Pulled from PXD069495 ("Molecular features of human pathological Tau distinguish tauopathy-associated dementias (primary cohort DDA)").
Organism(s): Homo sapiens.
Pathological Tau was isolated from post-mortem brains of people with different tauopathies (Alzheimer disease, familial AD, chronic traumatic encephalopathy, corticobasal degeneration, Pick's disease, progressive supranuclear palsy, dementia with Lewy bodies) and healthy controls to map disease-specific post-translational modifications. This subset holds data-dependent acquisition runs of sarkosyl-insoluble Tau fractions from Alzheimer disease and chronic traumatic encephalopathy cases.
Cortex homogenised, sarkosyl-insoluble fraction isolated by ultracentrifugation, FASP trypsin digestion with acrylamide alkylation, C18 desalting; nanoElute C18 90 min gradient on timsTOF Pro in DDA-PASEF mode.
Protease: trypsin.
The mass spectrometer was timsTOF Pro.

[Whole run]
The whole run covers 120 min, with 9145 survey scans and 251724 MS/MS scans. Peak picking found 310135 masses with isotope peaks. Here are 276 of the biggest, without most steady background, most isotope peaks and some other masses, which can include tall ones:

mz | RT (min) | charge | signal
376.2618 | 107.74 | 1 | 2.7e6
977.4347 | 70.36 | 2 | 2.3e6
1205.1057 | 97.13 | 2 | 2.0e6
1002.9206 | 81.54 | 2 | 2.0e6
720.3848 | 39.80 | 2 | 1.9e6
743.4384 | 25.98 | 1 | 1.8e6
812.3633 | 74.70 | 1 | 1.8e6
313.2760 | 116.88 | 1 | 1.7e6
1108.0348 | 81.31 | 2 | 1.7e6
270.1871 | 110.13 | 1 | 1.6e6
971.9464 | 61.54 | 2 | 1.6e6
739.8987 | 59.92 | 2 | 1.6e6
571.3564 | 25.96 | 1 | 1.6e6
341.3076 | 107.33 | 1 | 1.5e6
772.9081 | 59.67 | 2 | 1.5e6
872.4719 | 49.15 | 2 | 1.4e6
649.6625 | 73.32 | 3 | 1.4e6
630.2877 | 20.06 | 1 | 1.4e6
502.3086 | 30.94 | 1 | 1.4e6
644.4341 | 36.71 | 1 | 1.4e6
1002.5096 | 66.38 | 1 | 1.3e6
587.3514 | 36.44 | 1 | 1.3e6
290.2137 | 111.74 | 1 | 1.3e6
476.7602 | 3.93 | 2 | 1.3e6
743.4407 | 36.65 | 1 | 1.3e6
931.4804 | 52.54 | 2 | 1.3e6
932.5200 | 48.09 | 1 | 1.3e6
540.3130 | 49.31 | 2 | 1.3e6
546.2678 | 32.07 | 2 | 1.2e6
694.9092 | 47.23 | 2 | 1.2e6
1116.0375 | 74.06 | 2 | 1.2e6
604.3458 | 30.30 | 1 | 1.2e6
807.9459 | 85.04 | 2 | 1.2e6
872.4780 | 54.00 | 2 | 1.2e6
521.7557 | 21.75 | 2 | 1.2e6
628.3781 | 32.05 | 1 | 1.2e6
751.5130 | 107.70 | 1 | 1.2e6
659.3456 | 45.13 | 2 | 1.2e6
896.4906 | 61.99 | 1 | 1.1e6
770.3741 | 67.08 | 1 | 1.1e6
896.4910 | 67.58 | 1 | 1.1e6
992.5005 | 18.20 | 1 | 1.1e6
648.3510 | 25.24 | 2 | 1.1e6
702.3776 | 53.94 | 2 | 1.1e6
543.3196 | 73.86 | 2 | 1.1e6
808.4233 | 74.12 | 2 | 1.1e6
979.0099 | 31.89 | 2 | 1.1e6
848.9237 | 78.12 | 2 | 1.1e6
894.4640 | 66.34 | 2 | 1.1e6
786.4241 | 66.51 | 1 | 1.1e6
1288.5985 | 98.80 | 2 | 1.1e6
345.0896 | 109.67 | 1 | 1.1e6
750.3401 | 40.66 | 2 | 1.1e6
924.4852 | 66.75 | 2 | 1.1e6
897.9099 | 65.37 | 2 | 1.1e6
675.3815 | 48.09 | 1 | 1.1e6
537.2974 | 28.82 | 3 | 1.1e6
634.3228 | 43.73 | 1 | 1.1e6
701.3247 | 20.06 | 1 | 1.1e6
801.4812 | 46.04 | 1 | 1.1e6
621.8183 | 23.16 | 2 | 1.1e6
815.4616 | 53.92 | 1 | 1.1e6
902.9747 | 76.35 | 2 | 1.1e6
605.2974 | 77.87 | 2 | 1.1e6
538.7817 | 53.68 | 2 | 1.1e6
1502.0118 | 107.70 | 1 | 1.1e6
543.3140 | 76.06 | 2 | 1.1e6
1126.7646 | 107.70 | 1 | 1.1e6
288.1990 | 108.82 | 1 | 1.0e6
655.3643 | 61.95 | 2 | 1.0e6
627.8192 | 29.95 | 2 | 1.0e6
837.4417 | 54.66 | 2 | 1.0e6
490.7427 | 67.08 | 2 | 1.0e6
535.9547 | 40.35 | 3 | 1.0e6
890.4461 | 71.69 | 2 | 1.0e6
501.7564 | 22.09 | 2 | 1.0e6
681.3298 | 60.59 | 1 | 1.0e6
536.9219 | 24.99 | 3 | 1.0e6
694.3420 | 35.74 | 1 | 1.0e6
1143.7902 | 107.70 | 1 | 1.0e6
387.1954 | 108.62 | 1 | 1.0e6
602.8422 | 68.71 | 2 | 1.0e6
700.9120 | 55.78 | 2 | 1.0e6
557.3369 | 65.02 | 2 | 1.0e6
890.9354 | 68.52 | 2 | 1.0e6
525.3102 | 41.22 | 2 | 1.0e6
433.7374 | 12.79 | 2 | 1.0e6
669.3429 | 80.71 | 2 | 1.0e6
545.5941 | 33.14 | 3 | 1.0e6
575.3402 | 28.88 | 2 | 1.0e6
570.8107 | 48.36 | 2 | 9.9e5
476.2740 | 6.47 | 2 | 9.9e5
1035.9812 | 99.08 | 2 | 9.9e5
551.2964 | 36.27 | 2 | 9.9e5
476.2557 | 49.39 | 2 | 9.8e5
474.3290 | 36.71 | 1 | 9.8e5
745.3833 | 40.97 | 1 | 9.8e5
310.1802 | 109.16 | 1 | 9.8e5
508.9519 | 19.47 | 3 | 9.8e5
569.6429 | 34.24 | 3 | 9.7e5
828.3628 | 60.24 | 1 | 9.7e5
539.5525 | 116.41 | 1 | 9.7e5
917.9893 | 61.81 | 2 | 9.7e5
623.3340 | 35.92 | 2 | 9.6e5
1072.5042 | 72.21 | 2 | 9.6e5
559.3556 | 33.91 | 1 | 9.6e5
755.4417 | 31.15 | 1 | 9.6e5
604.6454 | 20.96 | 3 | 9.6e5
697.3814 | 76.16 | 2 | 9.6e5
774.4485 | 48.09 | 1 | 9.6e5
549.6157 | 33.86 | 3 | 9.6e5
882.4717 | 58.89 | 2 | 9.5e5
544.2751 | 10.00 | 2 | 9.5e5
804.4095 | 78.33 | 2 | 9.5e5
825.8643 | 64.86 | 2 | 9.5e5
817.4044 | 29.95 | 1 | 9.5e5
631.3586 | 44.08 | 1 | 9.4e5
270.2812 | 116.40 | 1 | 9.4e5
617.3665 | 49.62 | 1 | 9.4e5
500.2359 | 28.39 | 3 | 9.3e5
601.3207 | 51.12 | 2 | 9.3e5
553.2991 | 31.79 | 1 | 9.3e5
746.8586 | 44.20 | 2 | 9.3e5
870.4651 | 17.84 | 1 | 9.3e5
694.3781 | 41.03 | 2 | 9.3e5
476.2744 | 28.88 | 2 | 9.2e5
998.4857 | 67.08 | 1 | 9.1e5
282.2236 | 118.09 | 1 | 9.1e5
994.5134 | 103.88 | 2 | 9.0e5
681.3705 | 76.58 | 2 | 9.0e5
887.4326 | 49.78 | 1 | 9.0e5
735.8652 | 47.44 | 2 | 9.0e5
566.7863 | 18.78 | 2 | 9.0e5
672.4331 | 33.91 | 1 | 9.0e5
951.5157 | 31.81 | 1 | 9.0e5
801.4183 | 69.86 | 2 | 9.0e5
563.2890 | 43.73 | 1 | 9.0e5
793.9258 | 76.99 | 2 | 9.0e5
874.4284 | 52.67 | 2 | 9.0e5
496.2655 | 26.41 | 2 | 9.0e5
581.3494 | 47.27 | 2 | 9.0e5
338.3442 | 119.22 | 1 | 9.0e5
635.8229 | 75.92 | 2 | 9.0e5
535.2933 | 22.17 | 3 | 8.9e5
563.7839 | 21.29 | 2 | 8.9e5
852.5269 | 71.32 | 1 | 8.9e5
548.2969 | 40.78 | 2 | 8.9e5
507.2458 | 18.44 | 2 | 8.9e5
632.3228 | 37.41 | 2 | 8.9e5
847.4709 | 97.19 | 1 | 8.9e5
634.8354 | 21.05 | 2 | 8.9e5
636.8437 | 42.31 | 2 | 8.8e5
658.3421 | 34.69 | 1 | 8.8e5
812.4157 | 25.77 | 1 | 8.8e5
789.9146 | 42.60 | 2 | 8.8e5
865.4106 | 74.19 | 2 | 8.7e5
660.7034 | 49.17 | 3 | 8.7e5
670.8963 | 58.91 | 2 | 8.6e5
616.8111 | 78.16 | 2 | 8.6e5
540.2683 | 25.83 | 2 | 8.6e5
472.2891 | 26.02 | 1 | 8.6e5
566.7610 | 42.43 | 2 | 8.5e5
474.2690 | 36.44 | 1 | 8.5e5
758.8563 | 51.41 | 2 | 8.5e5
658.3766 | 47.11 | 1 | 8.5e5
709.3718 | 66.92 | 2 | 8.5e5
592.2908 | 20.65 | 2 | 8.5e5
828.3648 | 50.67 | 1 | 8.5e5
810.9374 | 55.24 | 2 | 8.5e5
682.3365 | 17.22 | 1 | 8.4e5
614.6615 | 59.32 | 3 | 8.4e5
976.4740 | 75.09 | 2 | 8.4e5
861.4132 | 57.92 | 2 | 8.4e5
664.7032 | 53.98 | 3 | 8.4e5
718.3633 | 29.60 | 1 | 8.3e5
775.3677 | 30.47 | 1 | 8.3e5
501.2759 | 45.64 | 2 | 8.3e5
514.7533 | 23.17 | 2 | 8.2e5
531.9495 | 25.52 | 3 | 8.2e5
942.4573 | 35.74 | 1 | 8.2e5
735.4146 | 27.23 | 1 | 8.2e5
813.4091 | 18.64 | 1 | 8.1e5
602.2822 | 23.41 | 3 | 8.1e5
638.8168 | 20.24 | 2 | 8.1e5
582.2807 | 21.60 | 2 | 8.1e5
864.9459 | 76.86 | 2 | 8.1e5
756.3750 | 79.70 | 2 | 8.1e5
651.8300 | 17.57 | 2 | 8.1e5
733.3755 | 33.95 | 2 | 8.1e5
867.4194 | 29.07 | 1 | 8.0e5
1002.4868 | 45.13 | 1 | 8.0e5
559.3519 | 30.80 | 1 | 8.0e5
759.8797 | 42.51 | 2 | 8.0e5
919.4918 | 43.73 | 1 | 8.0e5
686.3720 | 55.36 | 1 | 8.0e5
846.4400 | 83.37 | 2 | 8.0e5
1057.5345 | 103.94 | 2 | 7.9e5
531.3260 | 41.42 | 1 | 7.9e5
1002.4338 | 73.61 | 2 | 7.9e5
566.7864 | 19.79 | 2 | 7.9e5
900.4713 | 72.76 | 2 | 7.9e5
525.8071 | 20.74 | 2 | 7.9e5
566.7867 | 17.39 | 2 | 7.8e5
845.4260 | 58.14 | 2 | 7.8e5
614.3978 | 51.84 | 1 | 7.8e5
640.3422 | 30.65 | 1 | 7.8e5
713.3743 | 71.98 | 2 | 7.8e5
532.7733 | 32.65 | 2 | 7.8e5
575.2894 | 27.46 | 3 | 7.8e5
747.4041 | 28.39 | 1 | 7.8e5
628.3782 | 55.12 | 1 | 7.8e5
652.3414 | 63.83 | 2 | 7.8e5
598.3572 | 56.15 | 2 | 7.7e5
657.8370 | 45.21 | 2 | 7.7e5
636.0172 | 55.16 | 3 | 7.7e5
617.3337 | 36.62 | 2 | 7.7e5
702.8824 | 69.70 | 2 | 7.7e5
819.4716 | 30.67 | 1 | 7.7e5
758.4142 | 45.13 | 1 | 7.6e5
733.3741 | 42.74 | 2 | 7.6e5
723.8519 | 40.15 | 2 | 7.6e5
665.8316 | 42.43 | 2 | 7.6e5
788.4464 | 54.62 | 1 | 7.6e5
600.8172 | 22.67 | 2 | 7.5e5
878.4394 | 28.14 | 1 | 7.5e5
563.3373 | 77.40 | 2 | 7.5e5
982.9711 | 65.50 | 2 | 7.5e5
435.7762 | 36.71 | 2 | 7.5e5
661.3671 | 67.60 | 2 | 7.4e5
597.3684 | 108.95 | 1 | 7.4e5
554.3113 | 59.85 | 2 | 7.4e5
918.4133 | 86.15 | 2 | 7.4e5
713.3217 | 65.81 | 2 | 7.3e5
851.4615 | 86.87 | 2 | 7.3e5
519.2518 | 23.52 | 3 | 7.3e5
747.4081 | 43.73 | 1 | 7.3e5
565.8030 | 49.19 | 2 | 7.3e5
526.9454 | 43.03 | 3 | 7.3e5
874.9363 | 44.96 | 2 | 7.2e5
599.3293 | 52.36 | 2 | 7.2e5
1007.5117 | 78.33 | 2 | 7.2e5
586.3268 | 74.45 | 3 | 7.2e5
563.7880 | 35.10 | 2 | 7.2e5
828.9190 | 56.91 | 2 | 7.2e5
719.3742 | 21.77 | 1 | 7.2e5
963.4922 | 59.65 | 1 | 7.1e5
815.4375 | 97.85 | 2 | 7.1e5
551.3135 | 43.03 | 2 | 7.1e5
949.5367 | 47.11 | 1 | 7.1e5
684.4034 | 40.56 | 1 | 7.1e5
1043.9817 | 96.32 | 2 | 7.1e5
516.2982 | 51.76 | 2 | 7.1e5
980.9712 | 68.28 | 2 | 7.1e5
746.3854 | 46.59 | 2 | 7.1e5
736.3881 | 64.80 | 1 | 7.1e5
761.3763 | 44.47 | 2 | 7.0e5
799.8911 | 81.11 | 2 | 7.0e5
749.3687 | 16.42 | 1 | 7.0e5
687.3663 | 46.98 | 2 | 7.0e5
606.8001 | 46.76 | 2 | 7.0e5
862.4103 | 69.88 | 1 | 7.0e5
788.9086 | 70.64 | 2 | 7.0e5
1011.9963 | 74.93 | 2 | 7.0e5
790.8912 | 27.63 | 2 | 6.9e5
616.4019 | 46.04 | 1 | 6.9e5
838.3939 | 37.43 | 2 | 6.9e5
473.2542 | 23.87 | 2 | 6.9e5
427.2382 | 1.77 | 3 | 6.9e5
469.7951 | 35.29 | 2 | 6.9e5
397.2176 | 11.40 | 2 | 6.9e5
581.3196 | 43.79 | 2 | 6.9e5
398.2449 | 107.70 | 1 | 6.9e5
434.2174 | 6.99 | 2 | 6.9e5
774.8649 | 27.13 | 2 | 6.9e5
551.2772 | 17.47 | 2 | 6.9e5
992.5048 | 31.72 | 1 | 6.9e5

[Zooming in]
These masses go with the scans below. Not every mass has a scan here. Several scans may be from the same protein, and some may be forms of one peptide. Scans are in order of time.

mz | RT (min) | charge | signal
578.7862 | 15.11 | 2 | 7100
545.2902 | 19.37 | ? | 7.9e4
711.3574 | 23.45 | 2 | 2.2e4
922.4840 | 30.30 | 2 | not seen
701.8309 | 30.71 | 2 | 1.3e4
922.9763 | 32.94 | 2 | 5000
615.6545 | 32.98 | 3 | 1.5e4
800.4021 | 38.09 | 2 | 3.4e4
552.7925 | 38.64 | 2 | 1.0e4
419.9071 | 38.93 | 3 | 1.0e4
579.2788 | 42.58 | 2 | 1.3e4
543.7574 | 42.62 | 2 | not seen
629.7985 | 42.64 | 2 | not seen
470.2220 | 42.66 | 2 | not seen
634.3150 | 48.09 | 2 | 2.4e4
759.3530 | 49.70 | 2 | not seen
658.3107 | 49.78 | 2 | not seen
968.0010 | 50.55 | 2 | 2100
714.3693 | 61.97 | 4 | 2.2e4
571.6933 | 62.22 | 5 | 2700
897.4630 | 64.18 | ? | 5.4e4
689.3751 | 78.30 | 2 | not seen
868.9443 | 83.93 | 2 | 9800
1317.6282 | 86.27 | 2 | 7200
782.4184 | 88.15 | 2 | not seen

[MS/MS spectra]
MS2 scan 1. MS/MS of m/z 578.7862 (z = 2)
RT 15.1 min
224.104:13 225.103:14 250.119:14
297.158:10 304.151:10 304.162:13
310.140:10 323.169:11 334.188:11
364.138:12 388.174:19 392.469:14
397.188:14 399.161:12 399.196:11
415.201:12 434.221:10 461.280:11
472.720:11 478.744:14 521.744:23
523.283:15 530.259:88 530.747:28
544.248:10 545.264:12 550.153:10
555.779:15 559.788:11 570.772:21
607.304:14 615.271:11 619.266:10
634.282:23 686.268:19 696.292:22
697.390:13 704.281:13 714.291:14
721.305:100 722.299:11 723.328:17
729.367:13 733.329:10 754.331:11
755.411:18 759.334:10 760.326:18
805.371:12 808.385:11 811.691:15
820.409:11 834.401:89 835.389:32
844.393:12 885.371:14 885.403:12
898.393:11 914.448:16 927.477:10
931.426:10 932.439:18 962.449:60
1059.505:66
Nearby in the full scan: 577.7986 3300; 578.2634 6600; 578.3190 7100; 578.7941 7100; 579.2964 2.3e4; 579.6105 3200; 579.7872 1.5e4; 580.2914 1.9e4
Assignment: PPQLSNSEER
P(correct): 99%
Protein: Dual specificity mitogen-activated protein kinase kinase 4 (MAP2K4, P45985)
Marked peaks: 721.31: y6, 834.40: y7, 530.26: y9²⁺, 1059.51: y9, 962.45: y8, 835.39: b8-H2O, 521.74: y9-NH3²⁺, 634.28: y5, 523.28: b5, 304.16: y2, 704.28: y6-NH3, 415.20: y3-H2O, 323.17: b3, 472.72: y8-H2O²⁺

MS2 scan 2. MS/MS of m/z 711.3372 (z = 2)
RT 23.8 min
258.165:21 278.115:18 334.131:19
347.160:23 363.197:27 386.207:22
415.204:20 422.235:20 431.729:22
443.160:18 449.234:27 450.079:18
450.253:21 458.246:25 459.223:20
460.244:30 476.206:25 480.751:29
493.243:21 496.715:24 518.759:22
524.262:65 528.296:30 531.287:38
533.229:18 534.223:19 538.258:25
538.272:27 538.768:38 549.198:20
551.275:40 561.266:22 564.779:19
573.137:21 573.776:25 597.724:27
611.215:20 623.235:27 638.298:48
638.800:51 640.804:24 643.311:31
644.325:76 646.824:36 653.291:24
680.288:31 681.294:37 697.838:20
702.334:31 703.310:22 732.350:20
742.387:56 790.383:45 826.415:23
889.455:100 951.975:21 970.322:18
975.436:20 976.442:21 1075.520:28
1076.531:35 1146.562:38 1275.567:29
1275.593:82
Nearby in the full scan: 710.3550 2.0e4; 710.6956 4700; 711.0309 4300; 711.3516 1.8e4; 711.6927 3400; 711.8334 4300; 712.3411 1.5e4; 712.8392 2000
Assignment: RKQN[Deamidated]DVFGEAEQ
P(correct): 85%
Other candidates: RKQ[Deamidated]NDVFGEAEQ, probability 15%
The site of the modification is ambiguous.
Protein: Rab GDP dissociation inhibitor alpha (GDI1, P31150)
Marked peaks for the leading candidate: 889.46: b7, 1275.59: b11, 742.39: b6, 638.80: b11²⁺ 13C, 638.30: b11²⁺, 1146.56: b10, 1076.53: b9 13C, 643.31: b5, 680.29: y6, 702.33: parent-H2O²⁺, 528.30: b4, 1075.52: b9, 573.78: b10²⁺, 476.21: y4, 538.26: b9²⁺, 347.16: y3, 564.78: b10-H2O²⁺, 533.23: y5

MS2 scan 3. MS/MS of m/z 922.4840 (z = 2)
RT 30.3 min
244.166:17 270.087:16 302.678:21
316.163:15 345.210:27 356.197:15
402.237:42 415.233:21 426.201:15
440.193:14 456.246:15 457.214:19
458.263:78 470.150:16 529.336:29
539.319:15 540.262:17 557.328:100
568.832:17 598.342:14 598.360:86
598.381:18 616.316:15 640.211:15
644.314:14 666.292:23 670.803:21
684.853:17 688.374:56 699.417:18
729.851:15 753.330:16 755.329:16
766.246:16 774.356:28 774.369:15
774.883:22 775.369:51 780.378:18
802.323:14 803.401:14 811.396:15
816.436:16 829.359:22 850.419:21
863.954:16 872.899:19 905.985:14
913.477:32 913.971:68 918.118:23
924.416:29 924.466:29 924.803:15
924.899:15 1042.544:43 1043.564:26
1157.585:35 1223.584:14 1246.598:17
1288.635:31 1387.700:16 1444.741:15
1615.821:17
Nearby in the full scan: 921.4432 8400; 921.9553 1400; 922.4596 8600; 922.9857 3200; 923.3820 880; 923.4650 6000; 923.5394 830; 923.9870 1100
Assignment: KTEVVMNSQQTPVGTPK
P(correct): 99%
Protein: Paralemmin-1 (PALM, O75781)
Marked peaks: 557.33: b5, 598.36: y6, 458.26: b4, 913.97: parent-NH3²⁺, 688.37: b6, 1042.54: y10, 402.24: y4, 913.48: parent-H2O²⁺, 529.34: a5, 345.21: y3, 699.42: y7, 684.85: y13-H2O²⁺, 1246.60: b11, 244.17: y2, 539.32: b5-H2O, 644.31: y12²⁺

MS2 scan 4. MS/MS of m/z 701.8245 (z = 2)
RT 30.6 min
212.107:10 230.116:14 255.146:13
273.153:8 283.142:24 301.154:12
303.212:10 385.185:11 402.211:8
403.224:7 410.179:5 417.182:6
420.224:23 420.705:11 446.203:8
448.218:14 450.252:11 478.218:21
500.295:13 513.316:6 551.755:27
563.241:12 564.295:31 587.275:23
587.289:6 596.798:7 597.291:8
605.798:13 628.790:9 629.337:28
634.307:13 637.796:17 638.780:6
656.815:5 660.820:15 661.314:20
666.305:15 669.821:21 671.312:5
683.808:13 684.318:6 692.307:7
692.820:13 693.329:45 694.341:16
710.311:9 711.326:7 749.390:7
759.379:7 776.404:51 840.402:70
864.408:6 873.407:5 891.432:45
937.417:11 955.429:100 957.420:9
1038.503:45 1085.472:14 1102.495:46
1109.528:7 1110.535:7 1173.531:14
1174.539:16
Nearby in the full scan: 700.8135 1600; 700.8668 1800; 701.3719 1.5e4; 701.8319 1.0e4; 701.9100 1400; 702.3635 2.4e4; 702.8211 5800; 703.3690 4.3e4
Assignment: AGTAFDFENM[Oxidation]KR
P(correct): 99%
Protein: Rab GDP dissociation inhibitor alpha (GDI1, P31150)
Marked peaks: 955.43: y7, 840.40: y6, 776.40: y6-CH4SO, 1102.50: y8, 1038.50: y8-CH4SO, 693.33: y5, 891.43: y7-CH4SO, 564.30: y4, 629.34: y5-CH4SO, 551.76: y8²⁺, 283.14: b4-H2O, 420.22: a5, 587.28: y9²⁺, 669.82: parent-CH4SO²⁺, 478.22: y7²⁺, 637.80: y10²⁺, 1174.54: y9 13C, 666.31: y11²⁺, 230.12: b3, 448.22: b5, 1173.53: y9, 1085.47: y8-NH3, 500.30: y4-CH4SO, 692.82: parent-H2O²⁺, 634.31: y11-CH4SO²⁺, 605.80: y10-CH4SO²⁺, 301.15: b4, 563.24: b6, 937.42: y7-H2O, 420.71: y6²⁺, 450.25: y3, 212.11: b3-H2O, 303.21: y2, 710.31: b7, 628.79: y10-H2O²⁺, 273.15: a4, 692.31: b7-H2O

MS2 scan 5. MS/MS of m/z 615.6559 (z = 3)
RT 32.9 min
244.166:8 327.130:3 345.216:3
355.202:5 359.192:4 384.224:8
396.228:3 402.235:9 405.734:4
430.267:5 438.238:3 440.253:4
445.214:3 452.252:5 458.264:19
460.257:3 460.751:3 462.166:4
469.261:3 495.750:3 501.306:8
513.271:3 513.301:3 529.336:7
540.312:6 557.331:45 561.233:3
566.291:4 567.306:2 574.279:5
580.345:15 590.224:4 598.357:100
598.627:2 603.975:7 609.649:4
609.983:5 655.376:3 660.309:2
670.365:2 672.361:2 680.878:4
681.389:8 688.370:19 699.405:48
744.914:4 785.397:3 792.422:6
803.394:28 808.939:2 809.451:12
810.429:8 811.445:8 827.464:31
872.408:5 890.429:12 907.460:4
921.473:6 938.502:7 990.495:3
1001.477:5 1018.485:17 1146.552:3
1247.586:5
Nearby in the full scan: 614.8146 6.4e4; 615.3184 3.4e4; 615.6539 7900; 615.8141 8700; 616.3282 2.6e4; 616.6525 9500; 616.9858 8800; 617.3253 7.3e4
Compared with scan 3, the neutral mass is about 0.99 Da heavier. Shared peaks include that scan's b4, b5, b6, y2, y3, y4, y6 and y7. Shifted by that mass: that scan's b11 to 1247.59.
Assignment: KTEVVMN[Deamidated]SQQTPVGTPK
P(correct): 99%
Protein: Paralemmin-1 (PALM, O75781)
Marked peaks: 598.36: y6, 699.41: y7, 557.33: b5, 827.46: y8, 803.39: b7, 688.37: b6, 458.26: b4, 1018.49: b9, 580.35: y6-H2O, 890.43: b8, 809.45: y8-H2O, 402.24: y4, 244.17: y2, 681.39: y7-H2O, 810.43: y8-NH3, 384.22: y4-H2O, 501.31: y5, 938.50: y9-NH3, 529.34: a5, 540.31: b5-NH3, 1247.59: b11, 430.27: a4, 452.25: int. PVGTP, 609.98: parent-NH3³⁺, 872.41: b8-H2O, 462.17: int. MN[Deamidated]SQ, 359.19: b3, 440.25: b4-H2O, 609.65: parent-H2O³⁺, 785.40: b7-H2O, 345.22: y3, 1146.55: b10, 469.26: y9-H2O²⁺, 990.50: a9, 513.27: y10-NH3²⁺, 445.21: int. VVMN[Deamidated], 670.37: b6-H2O

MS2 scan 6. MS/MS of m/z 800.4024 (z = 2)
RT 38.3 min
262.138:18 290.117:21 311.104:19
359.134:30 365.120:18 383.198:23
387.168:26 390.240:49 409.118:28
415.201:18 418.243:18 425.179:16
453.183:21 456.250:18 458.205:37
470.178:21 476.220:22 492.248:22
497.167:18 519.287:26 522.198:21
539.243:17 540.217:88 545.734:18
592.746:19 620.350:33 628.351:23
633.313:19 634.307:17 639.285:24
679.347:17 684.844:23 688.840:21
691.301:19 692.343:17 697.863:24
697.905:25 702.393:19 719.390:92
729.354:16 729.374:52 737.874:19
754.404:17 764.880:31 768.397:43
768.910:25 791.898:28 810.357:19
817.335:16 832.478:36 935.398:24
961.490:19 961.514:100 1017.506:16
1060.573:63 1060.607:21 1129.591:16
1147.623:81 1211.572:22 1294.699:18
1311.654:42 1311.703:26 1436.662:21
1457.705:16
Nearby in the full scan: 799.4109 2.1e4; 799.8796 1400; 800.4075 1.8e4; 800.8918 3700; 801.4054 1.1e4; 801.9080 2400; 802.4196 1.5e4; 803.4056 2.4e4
Assignment: AAM[Oxidation]YSVEITVEKDK
P(correct): 99%
Protein: Paralemmin-1 (PALM, O75781)
Marked peaks: 961.51: y8, 719.39: y6, 540.22: b5, 1147.62: y10, 1060.57: y9, 390.24: y3, 768.40: parent-CH4SO²⁺, 832.48: y7, 764.88: y13²⁺, 791.90: parent-NH3²⁺, 519.29: y4, 639.29: b6, 1436.66: b13-NH3, 522.20: b5-H2O, 290.12: b3, 453.18: b4, 311.10: int. M[Oxidation]Y, 262.14: y2, 729.35: y12²⁺, 1457.71: y12, 1129.59: y10-H2O

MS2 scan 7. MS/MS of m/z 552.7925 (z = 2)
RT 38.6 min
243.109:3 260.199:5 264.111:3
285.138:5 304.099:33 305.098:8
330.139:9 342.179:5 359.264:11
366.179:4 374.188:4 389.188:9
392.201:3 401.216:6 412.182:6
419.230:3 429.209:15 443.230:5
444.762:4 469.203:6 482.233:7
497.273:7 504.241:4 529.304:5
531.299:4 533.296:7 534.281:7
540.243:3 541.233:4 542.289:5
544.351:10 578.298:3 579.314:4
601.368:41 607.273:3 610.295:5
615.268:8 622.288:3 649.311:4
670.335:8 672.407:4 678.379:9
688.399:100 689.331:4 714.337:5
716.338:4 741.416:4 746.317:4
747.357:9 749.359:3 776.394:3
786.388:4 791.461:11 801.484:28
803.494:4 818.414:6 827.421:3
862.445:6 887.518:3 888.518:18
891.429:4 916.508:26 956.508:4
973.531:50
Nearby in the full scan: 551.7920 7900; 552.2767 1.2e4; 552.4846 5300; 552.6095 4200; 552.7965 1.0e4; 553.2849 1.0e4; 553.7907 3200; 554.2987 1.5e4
Assignment: MGDLSGGQVLK
P(correct): 99%
Protein: Heme oxygenase 2 (HMOX2, P30519)
Marked peaks: 688.40: y7, 973.53: y10, 601.37: y6, 304.10: b3, 801.48: y8, 916.51: y9, 359.26: y3, 544.35: y5, 330.14: int. SGGQ, 342.18: int. GGQV, 260.20: y2, 956.51: y10-NH3, 746.32: b8, 243.11: int. GGQ

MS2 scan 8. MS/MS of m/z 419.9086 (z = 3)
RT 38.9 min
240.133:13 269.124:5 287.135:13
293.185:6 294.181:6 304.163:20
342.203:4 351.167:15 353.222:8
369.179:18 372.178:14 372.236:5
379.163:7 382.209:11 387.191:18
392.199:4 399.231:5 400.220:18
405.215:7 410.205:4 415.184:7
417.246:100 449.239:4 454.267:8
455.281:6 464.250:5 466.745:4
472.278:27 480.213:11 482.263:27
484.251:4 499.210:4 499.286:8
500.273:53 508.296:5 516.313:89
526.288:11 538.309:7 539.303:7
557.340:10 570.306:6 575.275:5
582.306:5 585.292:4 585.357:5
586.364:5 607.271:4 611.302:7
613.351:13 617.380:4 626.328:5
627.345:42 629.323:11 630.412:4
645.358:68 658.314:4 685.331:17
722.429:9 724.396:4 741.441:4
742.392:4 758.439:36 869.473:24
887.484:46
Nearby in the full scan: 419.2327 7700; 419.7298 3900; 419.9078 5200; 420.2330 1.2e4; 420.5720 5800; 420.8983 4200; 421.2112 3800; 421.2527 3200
Assignment: LEKEIEVLER
P(correct): 99%
Protein: Paralemmin-1 (PALM, O75781)
Marked peaks: 417.25: y3, 516.31: y4, 645.36: y5, 500.27: b4, 887.48: y7, 627.35: y5-H2O, 758.44: y6, 472.28: a4, 482.26: b4-H2O, 869.47: y7-H2O, 304.16: y2, 400.22: y3-NH3, 369.18: int. EKE-H2O, 387.19: int. EKE, 372.18: int. EIE, 613.35: b5, 287.14: y2-NH3, 382.21: y9³⁺, 499.29: y4-NH3, 353.22: b3-H2O, 399.23: y3-H2O, 508.30: y8²⁺, 342.20: int. IEV, 742.39: b6, 724.40: b6-H2O

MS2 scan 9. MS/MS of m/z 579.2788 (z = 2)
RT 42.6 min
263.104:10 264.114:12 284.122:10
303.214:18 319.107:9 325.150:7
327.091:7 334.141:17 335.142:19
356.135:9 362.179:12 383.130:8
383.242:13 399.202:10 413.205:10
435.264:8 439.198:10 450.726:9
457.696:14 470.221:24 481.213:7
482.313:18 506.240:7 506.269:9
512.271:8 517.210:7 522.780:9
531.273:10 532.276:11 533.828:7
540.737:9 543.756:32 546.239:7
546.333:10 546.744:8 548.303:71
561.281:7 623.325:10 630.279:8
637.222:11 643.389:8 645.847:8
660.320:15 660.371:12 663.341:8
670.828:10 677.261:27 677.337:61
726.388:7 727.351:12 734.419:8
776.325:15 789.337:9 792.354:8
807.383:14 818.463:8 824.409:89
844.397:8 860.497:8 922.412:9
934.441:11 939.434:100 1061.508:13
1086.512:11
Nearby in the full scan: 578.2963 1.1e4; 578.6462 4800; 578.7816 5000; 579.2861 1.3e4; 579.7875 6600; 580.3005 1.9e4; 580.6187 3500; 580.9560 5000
Assignment: AFDFENMKR
P(correct): 99%
Protein: Rab GDP dissociation inhibitor alpha (GDI1, P31150)
Marked peaks: 939.43: y7, 824.41: y6, 548.30: y4, 677.34: y5, 543.76: y8²⁺, 470.22: y7²⁺, 303.21: y2, 334.14: b3, 660.32: y5-NH3, 807.38: y6-NH3, 1086.51: y8, 531.27: y4-NH3, 263.10: int. FD, 922.41: y7-NH3, 481.21: b4

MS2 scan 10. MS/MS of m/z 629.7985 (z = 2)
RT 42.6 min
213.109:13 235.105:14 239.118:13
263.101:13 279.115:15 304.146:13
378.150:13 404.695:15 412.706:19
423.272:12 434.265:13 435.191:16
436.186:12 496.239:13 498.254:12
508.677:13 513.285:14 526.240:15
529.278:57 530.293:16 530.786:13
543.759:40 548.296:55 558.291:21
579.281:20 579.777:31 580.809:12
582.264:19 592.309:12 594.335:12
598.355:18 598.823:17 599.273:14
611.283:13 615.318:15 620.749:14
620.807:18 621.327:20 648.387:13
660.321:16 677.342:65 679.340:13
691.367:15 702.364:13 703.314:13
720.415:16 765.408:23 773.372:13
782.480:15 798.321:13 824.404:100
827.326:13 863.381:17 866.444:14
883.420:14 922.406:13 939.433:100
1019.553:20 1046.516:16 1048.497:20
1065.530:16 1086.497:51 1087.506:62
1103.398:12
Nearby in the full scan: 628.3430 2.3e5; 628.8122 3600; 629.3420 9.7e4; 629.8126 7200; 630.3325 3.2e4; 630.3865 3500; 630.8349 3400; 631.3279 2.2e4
Against scan 9, this peptide measures about 101.04 Da heavier. The peaks in common include that scan's y4, y5, y6, y7, y8 and y8²⁺. Moved by the same mass: scan 9's b3 to 435.19 (b4 here), b4 to 582.26 (b5 here).
Assignment: TAFDFENMKR
P(correct): 99%
Protein: Rab GDP dissociation inhibitor alpha (GDI1, P31150)
Marked peaks: 939.43: y7, 824.40: y6, 677.34: y5, 1087.51: y8 13C, 548.30: y4, 1086.50: y8, 543.76: y8²⁺, 579.28: y9²⁺, 582.26: b5, 412.71: y6²⁺, 435.19: b4, 660.32: y5-NH3, 922.41: y7-NH3

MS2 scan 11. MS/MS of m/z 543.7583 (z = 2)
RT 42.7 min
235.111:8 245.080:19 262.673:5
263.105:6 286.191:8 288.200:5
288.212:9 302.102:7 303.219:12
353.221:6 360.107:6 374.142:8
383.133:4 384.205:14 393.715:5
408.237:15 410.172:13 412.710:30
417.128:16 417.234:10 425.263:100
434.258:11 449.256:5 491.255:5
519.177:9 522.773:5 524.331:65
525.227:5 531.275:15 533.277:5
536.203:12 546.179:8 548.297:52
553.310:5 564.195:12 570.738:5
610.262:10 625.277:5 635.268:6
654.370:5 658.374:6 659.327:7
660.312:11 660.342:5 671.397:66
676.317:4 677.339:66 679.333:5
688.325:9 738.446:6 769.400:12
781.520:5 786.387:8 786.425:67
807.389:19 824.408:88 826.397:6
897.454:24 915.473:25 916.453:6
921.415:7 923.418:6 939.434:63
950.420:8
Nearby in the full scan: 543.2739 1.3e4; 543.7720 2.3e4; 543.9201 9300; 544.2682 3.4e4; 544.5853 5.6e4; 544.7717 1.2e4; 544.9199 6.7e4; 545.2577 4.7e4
Relative to scan 9, this peptide measures about 71.04 Da lighter. Shared peaks include that scan's y2, y4, y5, y6 and y7. Shifted by that mass: scan 9's b3 to 263.11 (b2 here), b4 to 410.17 (b3 here).
Assignment: FDFENMKR
P(correct): 99%
Protein: Rab GDP dissociation inhibitor alpha (GDI1, P31150)
Marked peaks: 824.41: y6, 677.34: y5, 939.43: y7, 548.30: y4, 412.71: y6²⁺, 807.39: y6-NH3, 531.28: y4-NH3, 410.17: b3, 303.22: y2, 434.26: y3, 660.31: y5-NH3, 417.23: y3-NH3, 286.19: y2-NH3, 235.11: a2, 921.42: y7-H2O, 659.33: y5-H2O, 263.11: b2

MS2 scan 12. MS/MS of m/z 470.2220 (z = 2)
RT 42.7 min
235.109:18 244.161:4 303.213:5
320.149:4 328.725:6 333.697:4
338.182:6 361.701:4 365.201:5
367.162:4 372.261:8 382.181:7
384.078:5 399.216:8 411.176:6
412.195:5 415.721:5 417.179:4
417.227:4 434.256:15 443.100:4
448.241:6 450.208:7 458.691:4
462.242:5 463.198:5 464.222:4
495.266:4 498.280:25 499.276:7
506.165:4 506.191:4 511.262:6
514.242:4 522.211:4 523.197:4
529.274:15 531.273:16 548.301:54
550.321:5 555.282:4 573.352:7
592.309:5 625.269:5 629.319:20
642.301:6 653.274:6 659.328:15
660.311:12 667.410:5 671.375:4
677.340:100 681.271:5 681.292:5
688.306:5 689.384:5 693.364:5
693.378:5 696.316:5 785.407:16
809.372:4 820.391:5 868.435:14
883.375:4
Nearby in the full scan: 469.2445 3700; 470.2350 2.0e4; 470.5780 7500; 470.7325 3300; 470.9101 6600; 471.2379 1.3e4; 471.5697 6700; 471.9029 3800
Relative to scan 11, the neutral mass is about 147.07 Da lighter. Shared peaks include scan 11's y2, y3, y4 and y5.
Assignment: DFENMKR
P(correct): 95%
Protein: Rab GDP dissociation inhibitor alpha (GDI1, P31150)
Marked peaks: 677.34: y5, 548.30: y4, 235.11: a2, 531.27: y4-NH3, 434.26: y3, 659.33: y5-H2O, 660.31: y5-NH3, 303.21: y2, 417.23: y3-NH3, 506.19: b4

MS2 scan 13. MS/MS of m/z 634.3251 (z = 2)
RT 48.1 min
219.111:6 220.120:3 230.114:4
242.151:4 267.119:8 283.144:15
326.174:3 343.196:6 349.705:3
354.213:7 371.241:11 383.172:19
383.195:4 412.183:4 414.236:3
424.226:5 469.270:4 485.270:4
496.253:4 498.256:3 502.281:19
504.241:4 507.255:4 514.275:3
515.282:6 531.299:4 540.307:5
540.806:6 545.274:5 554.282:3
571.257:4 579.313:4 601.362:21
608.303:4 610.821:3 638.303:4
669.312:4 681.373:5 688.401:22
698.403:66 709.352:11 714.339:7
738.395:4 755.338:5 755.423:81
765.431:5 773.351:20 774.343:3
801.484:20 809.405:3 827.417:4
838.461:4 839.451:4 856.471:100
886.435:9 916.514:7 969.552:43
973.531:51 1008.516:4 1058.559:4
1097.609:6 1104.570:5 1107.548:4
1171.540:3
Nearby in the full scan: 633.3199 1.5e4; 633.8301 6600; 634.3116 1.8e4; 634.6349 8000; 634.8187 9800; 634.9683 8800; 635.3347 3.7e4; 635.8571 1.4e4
Relative to scan 7, this peptide measures about 163.07 Da heavier. The peaks in common include scan 7's y6, y7, y8, y9 and y10.
Assignment: YMGDLSGGQVLK
P(correct): 99%
Protein: Heme oxygenase 2 (HMOX2, P30519)
Marked peaks: 973.53: y10, 688.40: y7, 601.36: y6, 801.48: y8, 267.12: a2, 916.51: y9, 1104.57: y11

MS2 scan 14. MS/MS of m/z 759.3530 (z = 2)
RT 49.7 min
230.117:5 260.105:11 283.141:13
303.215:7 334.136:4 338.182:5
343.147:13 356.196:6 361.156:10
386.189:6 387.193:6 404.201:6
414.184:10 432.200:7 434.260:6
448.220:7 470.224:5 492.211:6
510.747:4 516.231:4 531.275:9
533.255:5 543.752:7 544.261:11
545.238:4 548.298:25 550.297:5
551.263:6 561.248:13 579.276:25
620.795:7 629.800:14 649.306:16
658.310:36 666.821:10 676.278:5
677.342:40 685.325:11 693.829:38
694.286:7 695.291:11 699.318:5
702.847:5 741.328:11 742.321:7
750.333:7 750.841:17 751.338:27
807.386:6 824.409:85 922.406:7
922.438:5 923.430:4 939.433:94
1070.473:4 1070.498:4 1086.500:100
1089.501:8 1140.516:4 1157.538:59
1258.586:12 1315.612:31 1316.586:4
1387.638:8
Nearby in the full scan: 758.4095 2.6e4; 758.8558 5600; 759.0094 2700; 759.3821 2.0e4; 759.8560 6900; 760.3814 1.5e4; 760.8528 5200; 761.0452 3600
Compared with scan 10, the neutral mass is about 259.11 Da heavier. The peaks in common include scan 10's y4, y5, y6, y7, y8, y8²⁺ and y9²⁺. Shifted by that mass: scan 10's b4 to 694.29 (b7 here).
Assignment: MAGTAFDFENMKR
P(correct): 99%
Protein: Rab GDP dissociation inhibitor alpha (GDI1, P31150)
Marked peaks: 1086.50: y8, 939.43: y7, 824.41: y6, 1157.54: y9, 677.34: y5, 693.83: y12²⁺, 658.31: y11²⁺, 1315.61: y11, 751.34: parent-NH3²⁺ 13C, 548.30: y4, 579.28: y9²⁺, 750.84: parent-NH3²⁺, 649.31: y11-H2O²⁺, 629.80: y10²⁺, 561.25: b6-H2O, 343.15: b4-H2O, 1258.59: y10, 260.11: b3, 685.33: y12-NH3²⁺, 361.16: b4, 414.18: b5-H2O, 531.28: y4-NH3, 543.75: y8²⁺, 432.20: b5, 620.80: y10-H2O²⁺, 922.41: y7-NH3, 694.29: b7, 303.22: y2, 750.33: parent-H2O²⁺, 807.39: y6-NH3, 434.26: y3, 404.20: y6-NH3²⁺, 470.22: y7²⁺, 676.28: b7-H2O, 1140.52: y9-NH3

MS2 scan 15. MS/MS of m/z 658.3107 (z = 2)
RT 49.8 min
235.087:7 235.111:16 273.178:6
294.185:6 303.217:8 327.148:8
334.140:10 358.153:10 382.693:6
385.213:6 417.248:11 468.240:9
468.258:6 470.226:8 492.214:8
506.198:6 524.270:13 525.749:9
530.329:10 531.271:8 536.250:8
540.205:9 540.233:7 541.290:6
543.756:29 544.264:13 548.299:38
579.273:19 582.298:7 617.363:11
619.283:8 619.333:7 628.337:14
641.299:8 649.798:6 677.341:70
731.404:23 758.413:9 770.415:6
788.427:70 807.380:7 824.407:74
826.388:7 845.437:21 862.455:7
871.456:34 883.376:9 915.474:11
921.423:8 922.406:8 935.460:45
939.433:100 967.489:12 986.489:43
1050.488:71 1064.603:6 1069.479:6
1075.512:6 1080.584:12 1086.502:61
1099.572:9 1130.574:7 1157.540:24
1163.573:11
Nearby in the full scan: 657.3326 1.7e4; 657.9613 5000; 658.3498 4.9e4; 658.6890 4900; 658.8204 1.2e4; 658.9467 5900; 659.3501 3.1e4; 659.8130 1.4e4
Compared with scan 10, this peptide measures about 57.02 Da heavier. Shared peaks include scan 10's y4, y5, y6, y7, y8, y8²⁺ and y9²⁺. Shifted by that mass: scan 10's b4 to 492.21 (b5 here).
Assignment: GTAFDFENMKR
P(correct): 99%
Protein: Rab GDP dissociation inhibitor alpha (GDI1, P31150)
Marked peaks: 939.43: y7, 824.41: y6, 677.34: y5, 1086.50: y8, 548.30: y4, 543.76: y8²⁺, 1157.54: y9, 579.27: y9²⁺, 334.14: int. AFD, 470.23: y7²⁺, 303.22: y2, 492.21: b5, 531.27: y4-NH3, 921.42: y7-H2O, 922.41: y7-NH3, 807.38: y6-NH3, 1069.48: y8-NH3, 649.80: parent-NH3²⁺

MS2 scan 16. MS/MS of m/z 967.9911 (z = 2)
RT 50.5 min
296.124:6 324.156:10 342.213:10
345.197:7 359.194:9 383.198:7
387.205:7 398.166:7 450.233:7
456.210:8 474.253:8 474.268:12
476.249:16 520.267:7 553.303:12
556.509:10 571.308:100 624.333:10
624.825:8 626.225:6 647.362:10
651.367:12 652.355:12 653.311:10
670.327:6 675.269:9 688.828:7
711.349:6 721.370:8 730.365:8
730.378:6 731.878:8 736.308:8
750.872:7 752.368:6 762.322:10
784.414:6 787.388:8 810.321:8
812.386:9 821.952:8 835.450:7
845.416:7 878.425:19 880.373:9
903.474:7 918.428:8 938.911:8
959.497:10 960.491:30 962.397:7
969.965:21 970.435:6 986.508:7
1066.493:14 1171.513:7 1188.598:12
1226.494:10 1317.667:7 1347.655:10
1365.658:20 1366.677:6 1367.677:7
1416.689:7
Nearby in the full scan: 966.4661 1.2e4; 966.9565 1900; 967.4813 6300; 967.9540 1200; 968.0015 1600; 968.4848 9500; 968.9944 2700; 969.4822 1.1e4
Assignment: FTLNPNPTGVQN[Deamidated]PHIER
P(correct): 40%
Other candidates: FTLNPNPTGVQ[Deamidated]NPHIER, probability 15%; FTLNPN[Deamidated]PTGVQNPHIER, probability 10%
The site of the modification is ambiguous.
Protein: Dual specificity mitogen-activated protein kinase kinase 4 (MAP2K4, P45985), if the peptide is right
Marked peaks for the leading candidate: 476.25: b4, 651.37: y5, 730.37: y13²⁺, 721.37: y13-H2O²⁺, 624.83: y11²⁺, 787.39: y14²⁺, 750.87: b14-H2O²⁺, 670.33: b6-NH3, 784.41: b7

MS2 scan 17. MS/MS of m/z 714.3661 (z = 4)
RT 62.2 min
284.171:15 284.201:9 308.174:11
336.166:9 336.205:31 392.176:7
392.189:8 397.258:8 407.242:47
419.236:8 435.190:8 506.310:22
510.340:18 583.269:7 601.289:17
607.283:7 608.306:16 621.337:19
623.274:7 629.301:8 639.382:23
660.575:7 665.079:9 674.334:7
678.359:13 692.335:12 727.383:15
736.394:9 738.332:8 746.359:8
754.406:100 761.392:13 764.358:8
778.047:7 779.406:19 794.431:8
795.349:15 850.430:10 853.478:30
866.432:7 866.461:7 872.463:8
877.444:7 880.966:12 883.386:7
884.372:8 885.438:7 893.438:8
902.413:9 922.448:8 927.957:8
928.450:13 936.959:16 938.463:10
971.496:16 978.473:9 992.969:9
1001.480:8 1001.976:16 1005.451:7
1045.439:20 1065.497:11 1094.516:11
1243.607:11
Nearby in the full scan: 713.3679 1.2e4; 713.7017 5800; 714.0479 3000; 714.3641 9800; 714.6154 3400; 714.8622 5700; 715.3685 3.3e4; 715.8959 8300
Assignment: VVHAVDGTAEN[Deamidated]GIHPLSSSEVDELIHK
P(correct): 98%
Protein: Paralemmin-1 (PALM, O75781)
Marked peaks: 754.41: y6, 407.24: b4, 336.21: b3, 853.48: y7, 639.38: y5, 506.31: b5, 621.34: b6, 779.41: b8, 510.34: y4, 936.96: b19²⁺, 1001.98: b20²⁺ 13C, 727.38: y13²⁺, 284.17: y2, 761.39: b8-H2O, 678.36: b7, 928.45: b19-NH3²⁺, 692.34: b14-H2O²⁺, 880.97: y16²⁺, 1094.52: b11, 1243.61: y11, 308.17: int. VHA, 938.46: y17²⁺, 850.43: b9, 736.39: y6-H2O, 992.97: b20-NH3²⁺, 1001.48: b20²⁺, 397.26: y3, 927.96: b19-H2O²⁺, 893.44: b18²⁺, 872.46: y16-NH3²⁺

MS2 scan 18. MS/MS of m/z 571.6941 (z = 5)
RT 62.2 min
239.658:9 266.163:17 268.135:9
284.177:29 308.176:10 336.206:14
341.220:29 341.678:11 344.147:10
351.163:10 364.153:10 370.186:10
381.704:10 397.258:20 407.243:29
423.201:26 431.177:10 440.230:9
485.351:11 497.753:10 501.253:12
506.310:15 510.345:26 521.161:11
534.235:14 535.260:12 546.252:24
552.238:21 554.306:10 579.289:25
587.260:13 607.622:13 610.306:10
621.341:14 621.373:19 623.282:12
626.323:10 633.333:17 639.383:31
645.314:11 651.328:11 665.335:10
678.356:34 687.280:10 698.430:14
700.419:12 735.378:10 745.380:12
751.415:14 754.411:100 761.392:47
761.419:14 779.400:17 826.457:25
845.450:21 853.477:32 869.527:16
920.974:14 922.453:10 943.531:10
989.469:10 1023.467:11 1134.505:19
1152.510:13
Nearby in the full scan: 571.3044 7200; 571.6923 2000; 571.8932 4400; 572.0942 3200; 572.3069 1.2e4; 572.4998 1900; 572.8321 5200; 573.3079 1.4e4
The same neutral mass as scan 17, at another charge and at about the same time. The peaks in common include scan 17's b7, b8, y2, y3, y4, y5, y6 and y7.
Assignment: VVHAVDGTAEN[Deamidated]GIHPLSSSEVDELIHK
P(correct): 55%
Other candidates: VVHAVDGTAENGIHPLSSSEVDELIHK with an M+1 precursor, probability 20%
The extra dalton could be deamidation or an isotope peak.
Protein: Paralemmin-1 (PALM, O75781), if the peptide is right
Marked peaks for the leading candidate: 754.41: y6, 761.39: b8-H2O, 678.36: b7, 853.48: y7, 639.38: y5, 284.18: y2, 407.24: b4, 423.20: int. HAVD, 510.35: y4, 397.26: y3, 621.37: y5-H2O, 1134.51: b12-NH3, 266.16: y2-H2O, 779.40: b8, 506.31: b5, 621.34: b6, 336.21: b3, 751.42: a8, 745.38: y21³⁺, 344.15: int. EVD, 431.18: int. SEVD

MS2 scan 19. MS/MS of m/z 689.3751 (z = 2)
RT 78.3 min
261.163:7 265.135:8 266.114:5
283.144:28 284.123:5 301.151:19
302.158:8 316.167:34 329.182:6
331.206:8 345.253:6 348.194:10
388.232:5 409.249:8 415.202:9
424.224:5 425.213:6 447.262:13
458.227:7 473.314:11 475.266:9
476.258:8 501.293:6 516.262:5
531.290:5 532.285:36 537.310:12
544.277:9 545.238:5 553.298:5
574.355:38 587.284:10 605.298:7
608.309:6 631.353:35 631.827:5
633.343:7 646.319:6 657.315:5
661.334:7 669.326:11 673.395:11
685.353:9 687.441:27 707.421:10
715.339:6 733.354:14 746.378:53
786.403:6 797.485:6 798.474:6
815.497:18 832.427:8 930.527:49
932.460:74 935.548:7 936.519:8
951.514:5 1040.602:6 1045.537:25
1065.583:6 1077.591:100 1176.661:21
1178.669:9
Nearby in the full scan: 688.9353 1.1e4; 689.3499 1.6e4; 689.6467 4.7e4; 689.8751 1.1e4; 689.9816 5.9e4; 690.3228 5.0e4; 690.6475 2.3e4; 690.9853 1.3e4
Assignment: NSVFDQLTQVVK
P(correct): 99%
Protein: Dual specificity mitogen-activated protein kinase kinase 4 (MAP2K4, P45985)
Marked peaks: 1077.59: y9, 930.53: y8, 574.36: y5, 283.14: b3-H2O, 687.44: y6, 1176.66: y10, 301.15: b3, 815.50: y7, 473.31: y4, 458.23: int. DQLT, 798.47: y7-NH3, 345.25: y3, 797.49: y7-H2O, 329.18: int. TQV, 284.12: b3-NH3, 545.24: b5-H2O

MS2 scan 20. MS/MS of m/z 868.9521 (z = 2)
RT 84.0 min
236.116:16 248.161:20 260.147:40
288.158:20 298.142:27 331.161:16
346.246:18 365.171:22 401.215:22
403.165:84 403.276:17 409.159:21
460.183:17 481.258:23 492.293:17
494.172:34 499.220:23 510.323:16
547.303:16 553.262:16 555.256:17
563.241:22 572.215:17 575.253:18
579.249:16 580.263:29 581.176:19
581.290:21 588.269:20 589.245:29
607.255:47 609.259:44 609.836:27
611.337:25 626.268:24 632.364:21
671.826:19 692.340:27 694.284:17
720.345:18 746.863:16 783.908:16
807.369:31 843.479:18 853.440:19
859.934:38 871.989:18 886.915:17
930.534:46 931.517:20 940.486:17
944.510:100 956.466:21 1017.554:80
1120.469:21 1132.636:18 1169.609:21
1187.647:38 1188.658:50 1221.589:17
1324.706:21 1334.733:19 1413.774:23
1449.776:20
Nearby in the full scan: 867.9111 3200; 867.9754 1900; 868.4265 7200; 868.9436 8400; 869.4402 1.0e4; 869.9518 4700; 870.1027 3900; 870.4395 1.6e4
Assignment: LC[Propionamide]DFGISGQLVDSIAK
P(correct): 90%
Protein: Dual specificity mitogen-activated protein kinase kinase 4 (MAP2K4, P45985)
Marked peaks: 403.17: b3, 1017.55: y10, 1188.66: y12 13C, 607.26: b5, 930.53: y9, 260.15: a2, 1187.65: y12, 859.93: parent-H2O²⁺, 494.17: int. C[Propionamide]DFG, 807.37: b7, 589.25: b5-H2O, 692.34: a6, 632.36: y6, 1449.78: y14, 1334.73: y13, 720.35: b6

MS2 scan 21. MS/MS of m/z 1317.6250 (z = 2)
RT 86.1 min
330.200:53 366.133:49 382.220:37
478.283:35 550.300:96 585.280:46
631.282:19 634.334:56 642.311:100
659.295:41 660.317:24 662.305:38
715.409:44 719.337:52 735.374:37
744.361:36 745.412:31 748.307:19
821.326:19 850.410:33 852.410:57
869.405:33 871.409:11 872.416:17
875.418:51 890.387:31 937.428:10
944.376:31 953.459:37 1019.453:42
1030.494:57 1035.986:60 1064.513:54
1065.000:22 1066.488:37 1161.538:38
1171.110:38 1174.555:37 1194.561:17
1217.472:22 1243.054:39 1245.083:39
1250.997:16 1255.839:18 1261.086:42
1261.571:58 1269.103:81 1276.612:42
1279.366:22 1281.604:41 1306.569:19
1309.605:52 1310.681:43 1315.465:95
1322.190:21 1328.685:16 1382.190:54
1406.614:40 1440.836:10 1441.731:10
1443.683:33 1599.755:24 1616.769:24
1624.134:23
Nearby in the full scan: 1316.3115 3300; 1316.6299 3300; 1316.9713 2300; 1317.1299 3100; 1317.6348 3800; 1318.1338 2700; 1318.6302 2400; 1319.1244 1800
Assignment: LPSTGEGTQFYLFEN[Deamidated]VDNAQQFK
P(correct): 85%
Protein: Heme oxygenase 2 (HMOX2, P30519)
Marked peaks: 642.31: b7, 550.30: y4, 1064.51: y9, 1261.09: y22²⁺, 1276.61: b12-H2O, 662.31: y11-NH3²⁺, 735.37: y6, 850.41: y7, 1599.76: y13-NH3, 1616.77: y13, 871.41: b9

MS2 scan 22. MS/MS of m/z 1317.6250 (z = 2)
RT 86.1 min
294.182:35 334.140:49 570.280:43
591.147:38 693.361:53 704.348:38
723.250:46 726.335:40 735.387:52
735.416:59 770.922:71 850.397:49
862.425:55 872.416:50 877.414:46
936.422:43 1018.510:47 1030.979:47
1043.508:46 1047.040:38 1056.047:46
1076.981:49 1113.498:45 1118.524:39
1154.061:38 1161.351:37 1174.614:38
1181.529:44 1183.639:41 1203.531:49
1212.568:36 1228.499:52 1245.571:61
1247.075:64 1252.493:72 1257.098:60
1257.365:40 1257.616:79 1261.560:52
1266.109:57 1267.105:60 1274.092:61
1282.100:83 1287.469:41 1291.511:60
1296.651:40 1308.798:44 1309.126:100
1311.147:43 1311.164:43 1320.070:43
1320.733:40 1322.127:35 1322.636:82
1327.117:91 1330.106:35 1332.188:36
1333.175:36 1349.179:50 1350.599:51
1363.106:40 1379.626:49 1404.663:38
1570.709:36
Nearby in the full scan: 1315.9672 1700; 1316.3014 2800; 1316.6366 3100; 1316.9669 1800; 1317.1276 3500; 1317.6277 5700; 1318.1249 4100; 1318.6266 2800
Assignment: LPSTGEGTQ[Deamidated]FYLFENVDNAQQFK
P(correct): 15%
Other candidates: LPSTGEGTQFYLFEN[Deamidated]VDNAQQFK, probability 15%
The site of the modification is ambiguous.
Protein: Heme oxygenase 2 (HMOX2, P30519), if the peptide is right
Marked peaks for the leading candidate: 1309.13: parent-NH3²⁺, 1322.64: y11-NH3, 735.39: y6, 872.42: b9, 1203.53: y21-H2O²⁺, 850.40: y7, 1118.52: y19²⁺, 1212.57: y21²⁺, 294.18: y2

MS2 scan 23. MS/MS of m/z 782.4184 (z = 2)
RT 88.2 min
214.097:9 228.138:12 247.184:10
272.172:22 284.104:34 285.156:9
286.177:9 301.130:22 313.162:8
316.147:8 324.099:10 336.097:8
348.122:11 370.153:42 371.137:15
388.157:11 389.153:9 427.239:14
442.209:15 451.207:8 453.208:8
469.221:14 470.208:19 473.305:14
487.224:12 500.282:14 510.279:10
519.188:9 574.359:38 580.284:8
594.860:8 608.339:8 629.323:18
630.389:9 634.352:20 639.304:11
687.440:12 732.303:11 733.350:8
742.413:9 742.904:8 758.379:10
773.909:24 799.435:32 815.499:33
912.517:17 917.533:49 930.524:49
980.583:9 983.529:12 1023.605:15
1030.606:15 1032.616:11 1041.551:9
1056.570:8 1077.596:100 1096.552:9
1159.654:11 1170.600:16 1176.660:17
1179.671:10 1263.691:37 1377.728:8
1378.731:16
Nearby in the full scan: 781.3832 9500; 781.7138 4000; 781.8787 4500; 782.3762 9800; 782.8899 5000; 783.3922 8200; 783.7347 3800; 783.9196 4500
Against scan 19, the neutral mass is about 186.09 Da heavier. Recurring here: scan 19's y4, y5, y6, y7, y8, y9 and y10.
Assignment: WNSVFDQLTQVVK
P(correct): 99%
Protein: Dual specificity mitogen-activated protein kinase kinase 4 (MAP2K4, P45985)
Marked peaks: 1077.60: y9, 930.52: y8, 370.15: b3-H2O, 574.36: y5, 1263.69: y11, 284.10: b2-NH3, 815.50: y7, 773.91: parent-NH3²⁺, 301.13: b2, 470.21: b4-NH3, 1176.66: y10, 912.52: y8-H2O, 371.14: b3-NH3, 473.31: y4, 469.22: b4-H2O, 487.22: b4, 687.44: y6, 1159.65: y10-NH3, 732.30: b6-NH3, 388.16: b3, 1377.73: y12

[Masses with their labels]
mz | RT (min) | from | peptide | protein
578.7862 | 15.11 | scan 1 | PPQLSNSEER | MAP2K4
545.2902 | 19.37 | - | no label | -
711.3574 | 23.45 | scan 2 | RKQN[Deamidated]DVFGEAEQ (site uncertain) | GDI1
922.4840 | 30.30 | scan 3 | KTEVVMNSQQTPVGTPK | PALM
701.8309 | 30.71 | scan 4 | AGTAFDFENM[Oxidation]KR | GDI1
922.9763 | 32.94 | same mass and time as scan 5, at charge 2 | KTEVVMN[Deamidated]SQQTPVGTPK | PALM
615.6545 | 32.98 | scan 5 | KTEVVMN[Deamidated]SQQTPVGTPK | PALM
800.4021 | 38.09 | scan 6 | AAM[Oxidation]YSVEITVEKDK | PALM
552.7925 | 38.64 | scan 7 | MGDLSGGQVLK | HMOX2
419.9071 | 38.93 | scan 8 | LEKEIEVLER | PALM
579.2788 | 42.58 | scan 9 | AFDFENMKR | GDI1
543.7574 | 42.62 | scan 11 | FDFENMKR | GDI1
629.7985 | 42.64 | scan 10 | TAFDFENMKR | GDI1
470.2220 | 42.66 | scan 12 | DFENMKR | GDI1
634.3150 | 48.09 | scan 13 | YMGDLSGGQVLK | HMOX2
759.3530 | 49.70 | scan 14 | MAGTAFDFENMKR | GDI1
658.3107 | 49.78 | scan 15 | GTAFDFENMKR | GDI1
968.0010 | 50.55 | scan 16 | FTLNPNPTGVQN[Deamidated]PHIER (only a guess) | MAP2K4, if the peptide is right
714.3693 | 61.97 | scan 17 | VVHAVDGTAEN[Deamidated]GIHPLSSSEVDELIHK | PALM
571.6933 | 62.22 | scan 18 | VVHAVDGTAEN[Deamidated]GIHPLSSSEVDELIHK (uncertain) | PALM, if the peptide is right
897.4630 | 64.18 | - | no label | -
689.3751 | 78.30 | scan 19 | NSVFDQLTQVVK | MAP2K4
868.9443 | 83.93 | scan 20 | LC[Propionamide]DFGISGQLVDSIAK | MAP2K4
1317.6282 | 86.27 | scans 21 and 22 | LPSTGEGTQFYLFEN[Deamidated]VDNAQQFK | HMOX2
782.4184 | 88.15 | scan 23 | WNSVFDQLTQVVK | MAP2K4

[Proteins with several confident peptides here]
- Scans 1, 19, 20 and 23: 4 peptides of Dual specificity mitogen-activated protein kinase kinase 4 (MAP2K4, P45985). These scans cover residues 245-260, 310-322 and 325-334 of its 399 residues. Scan 16 may belong here too.
- Scans 2, 4, 9, 10, 11, 12, 14 and 15: 8 peptides of Rab GDP dissociation inhibitor alpha (GDI1, P31150). These scans cover residues 424-447 of its 447 residues.
- Scans 3, 5, 6, 8 and 17: 4 peptides of Paralemmin-1 (PALM, O75781). These scans cover residues 91-100, 131-147, 167-180 and 212-238 of its 387 residues. Scan 18 may belong here too.
- Scans 7, 13 and 21: 3 peptides of Heme oxygenase 2 (HMOX2, P30519). These scans cover residues 157-168 and 177-199 of its 316 residues. Scan 22 may belong here too.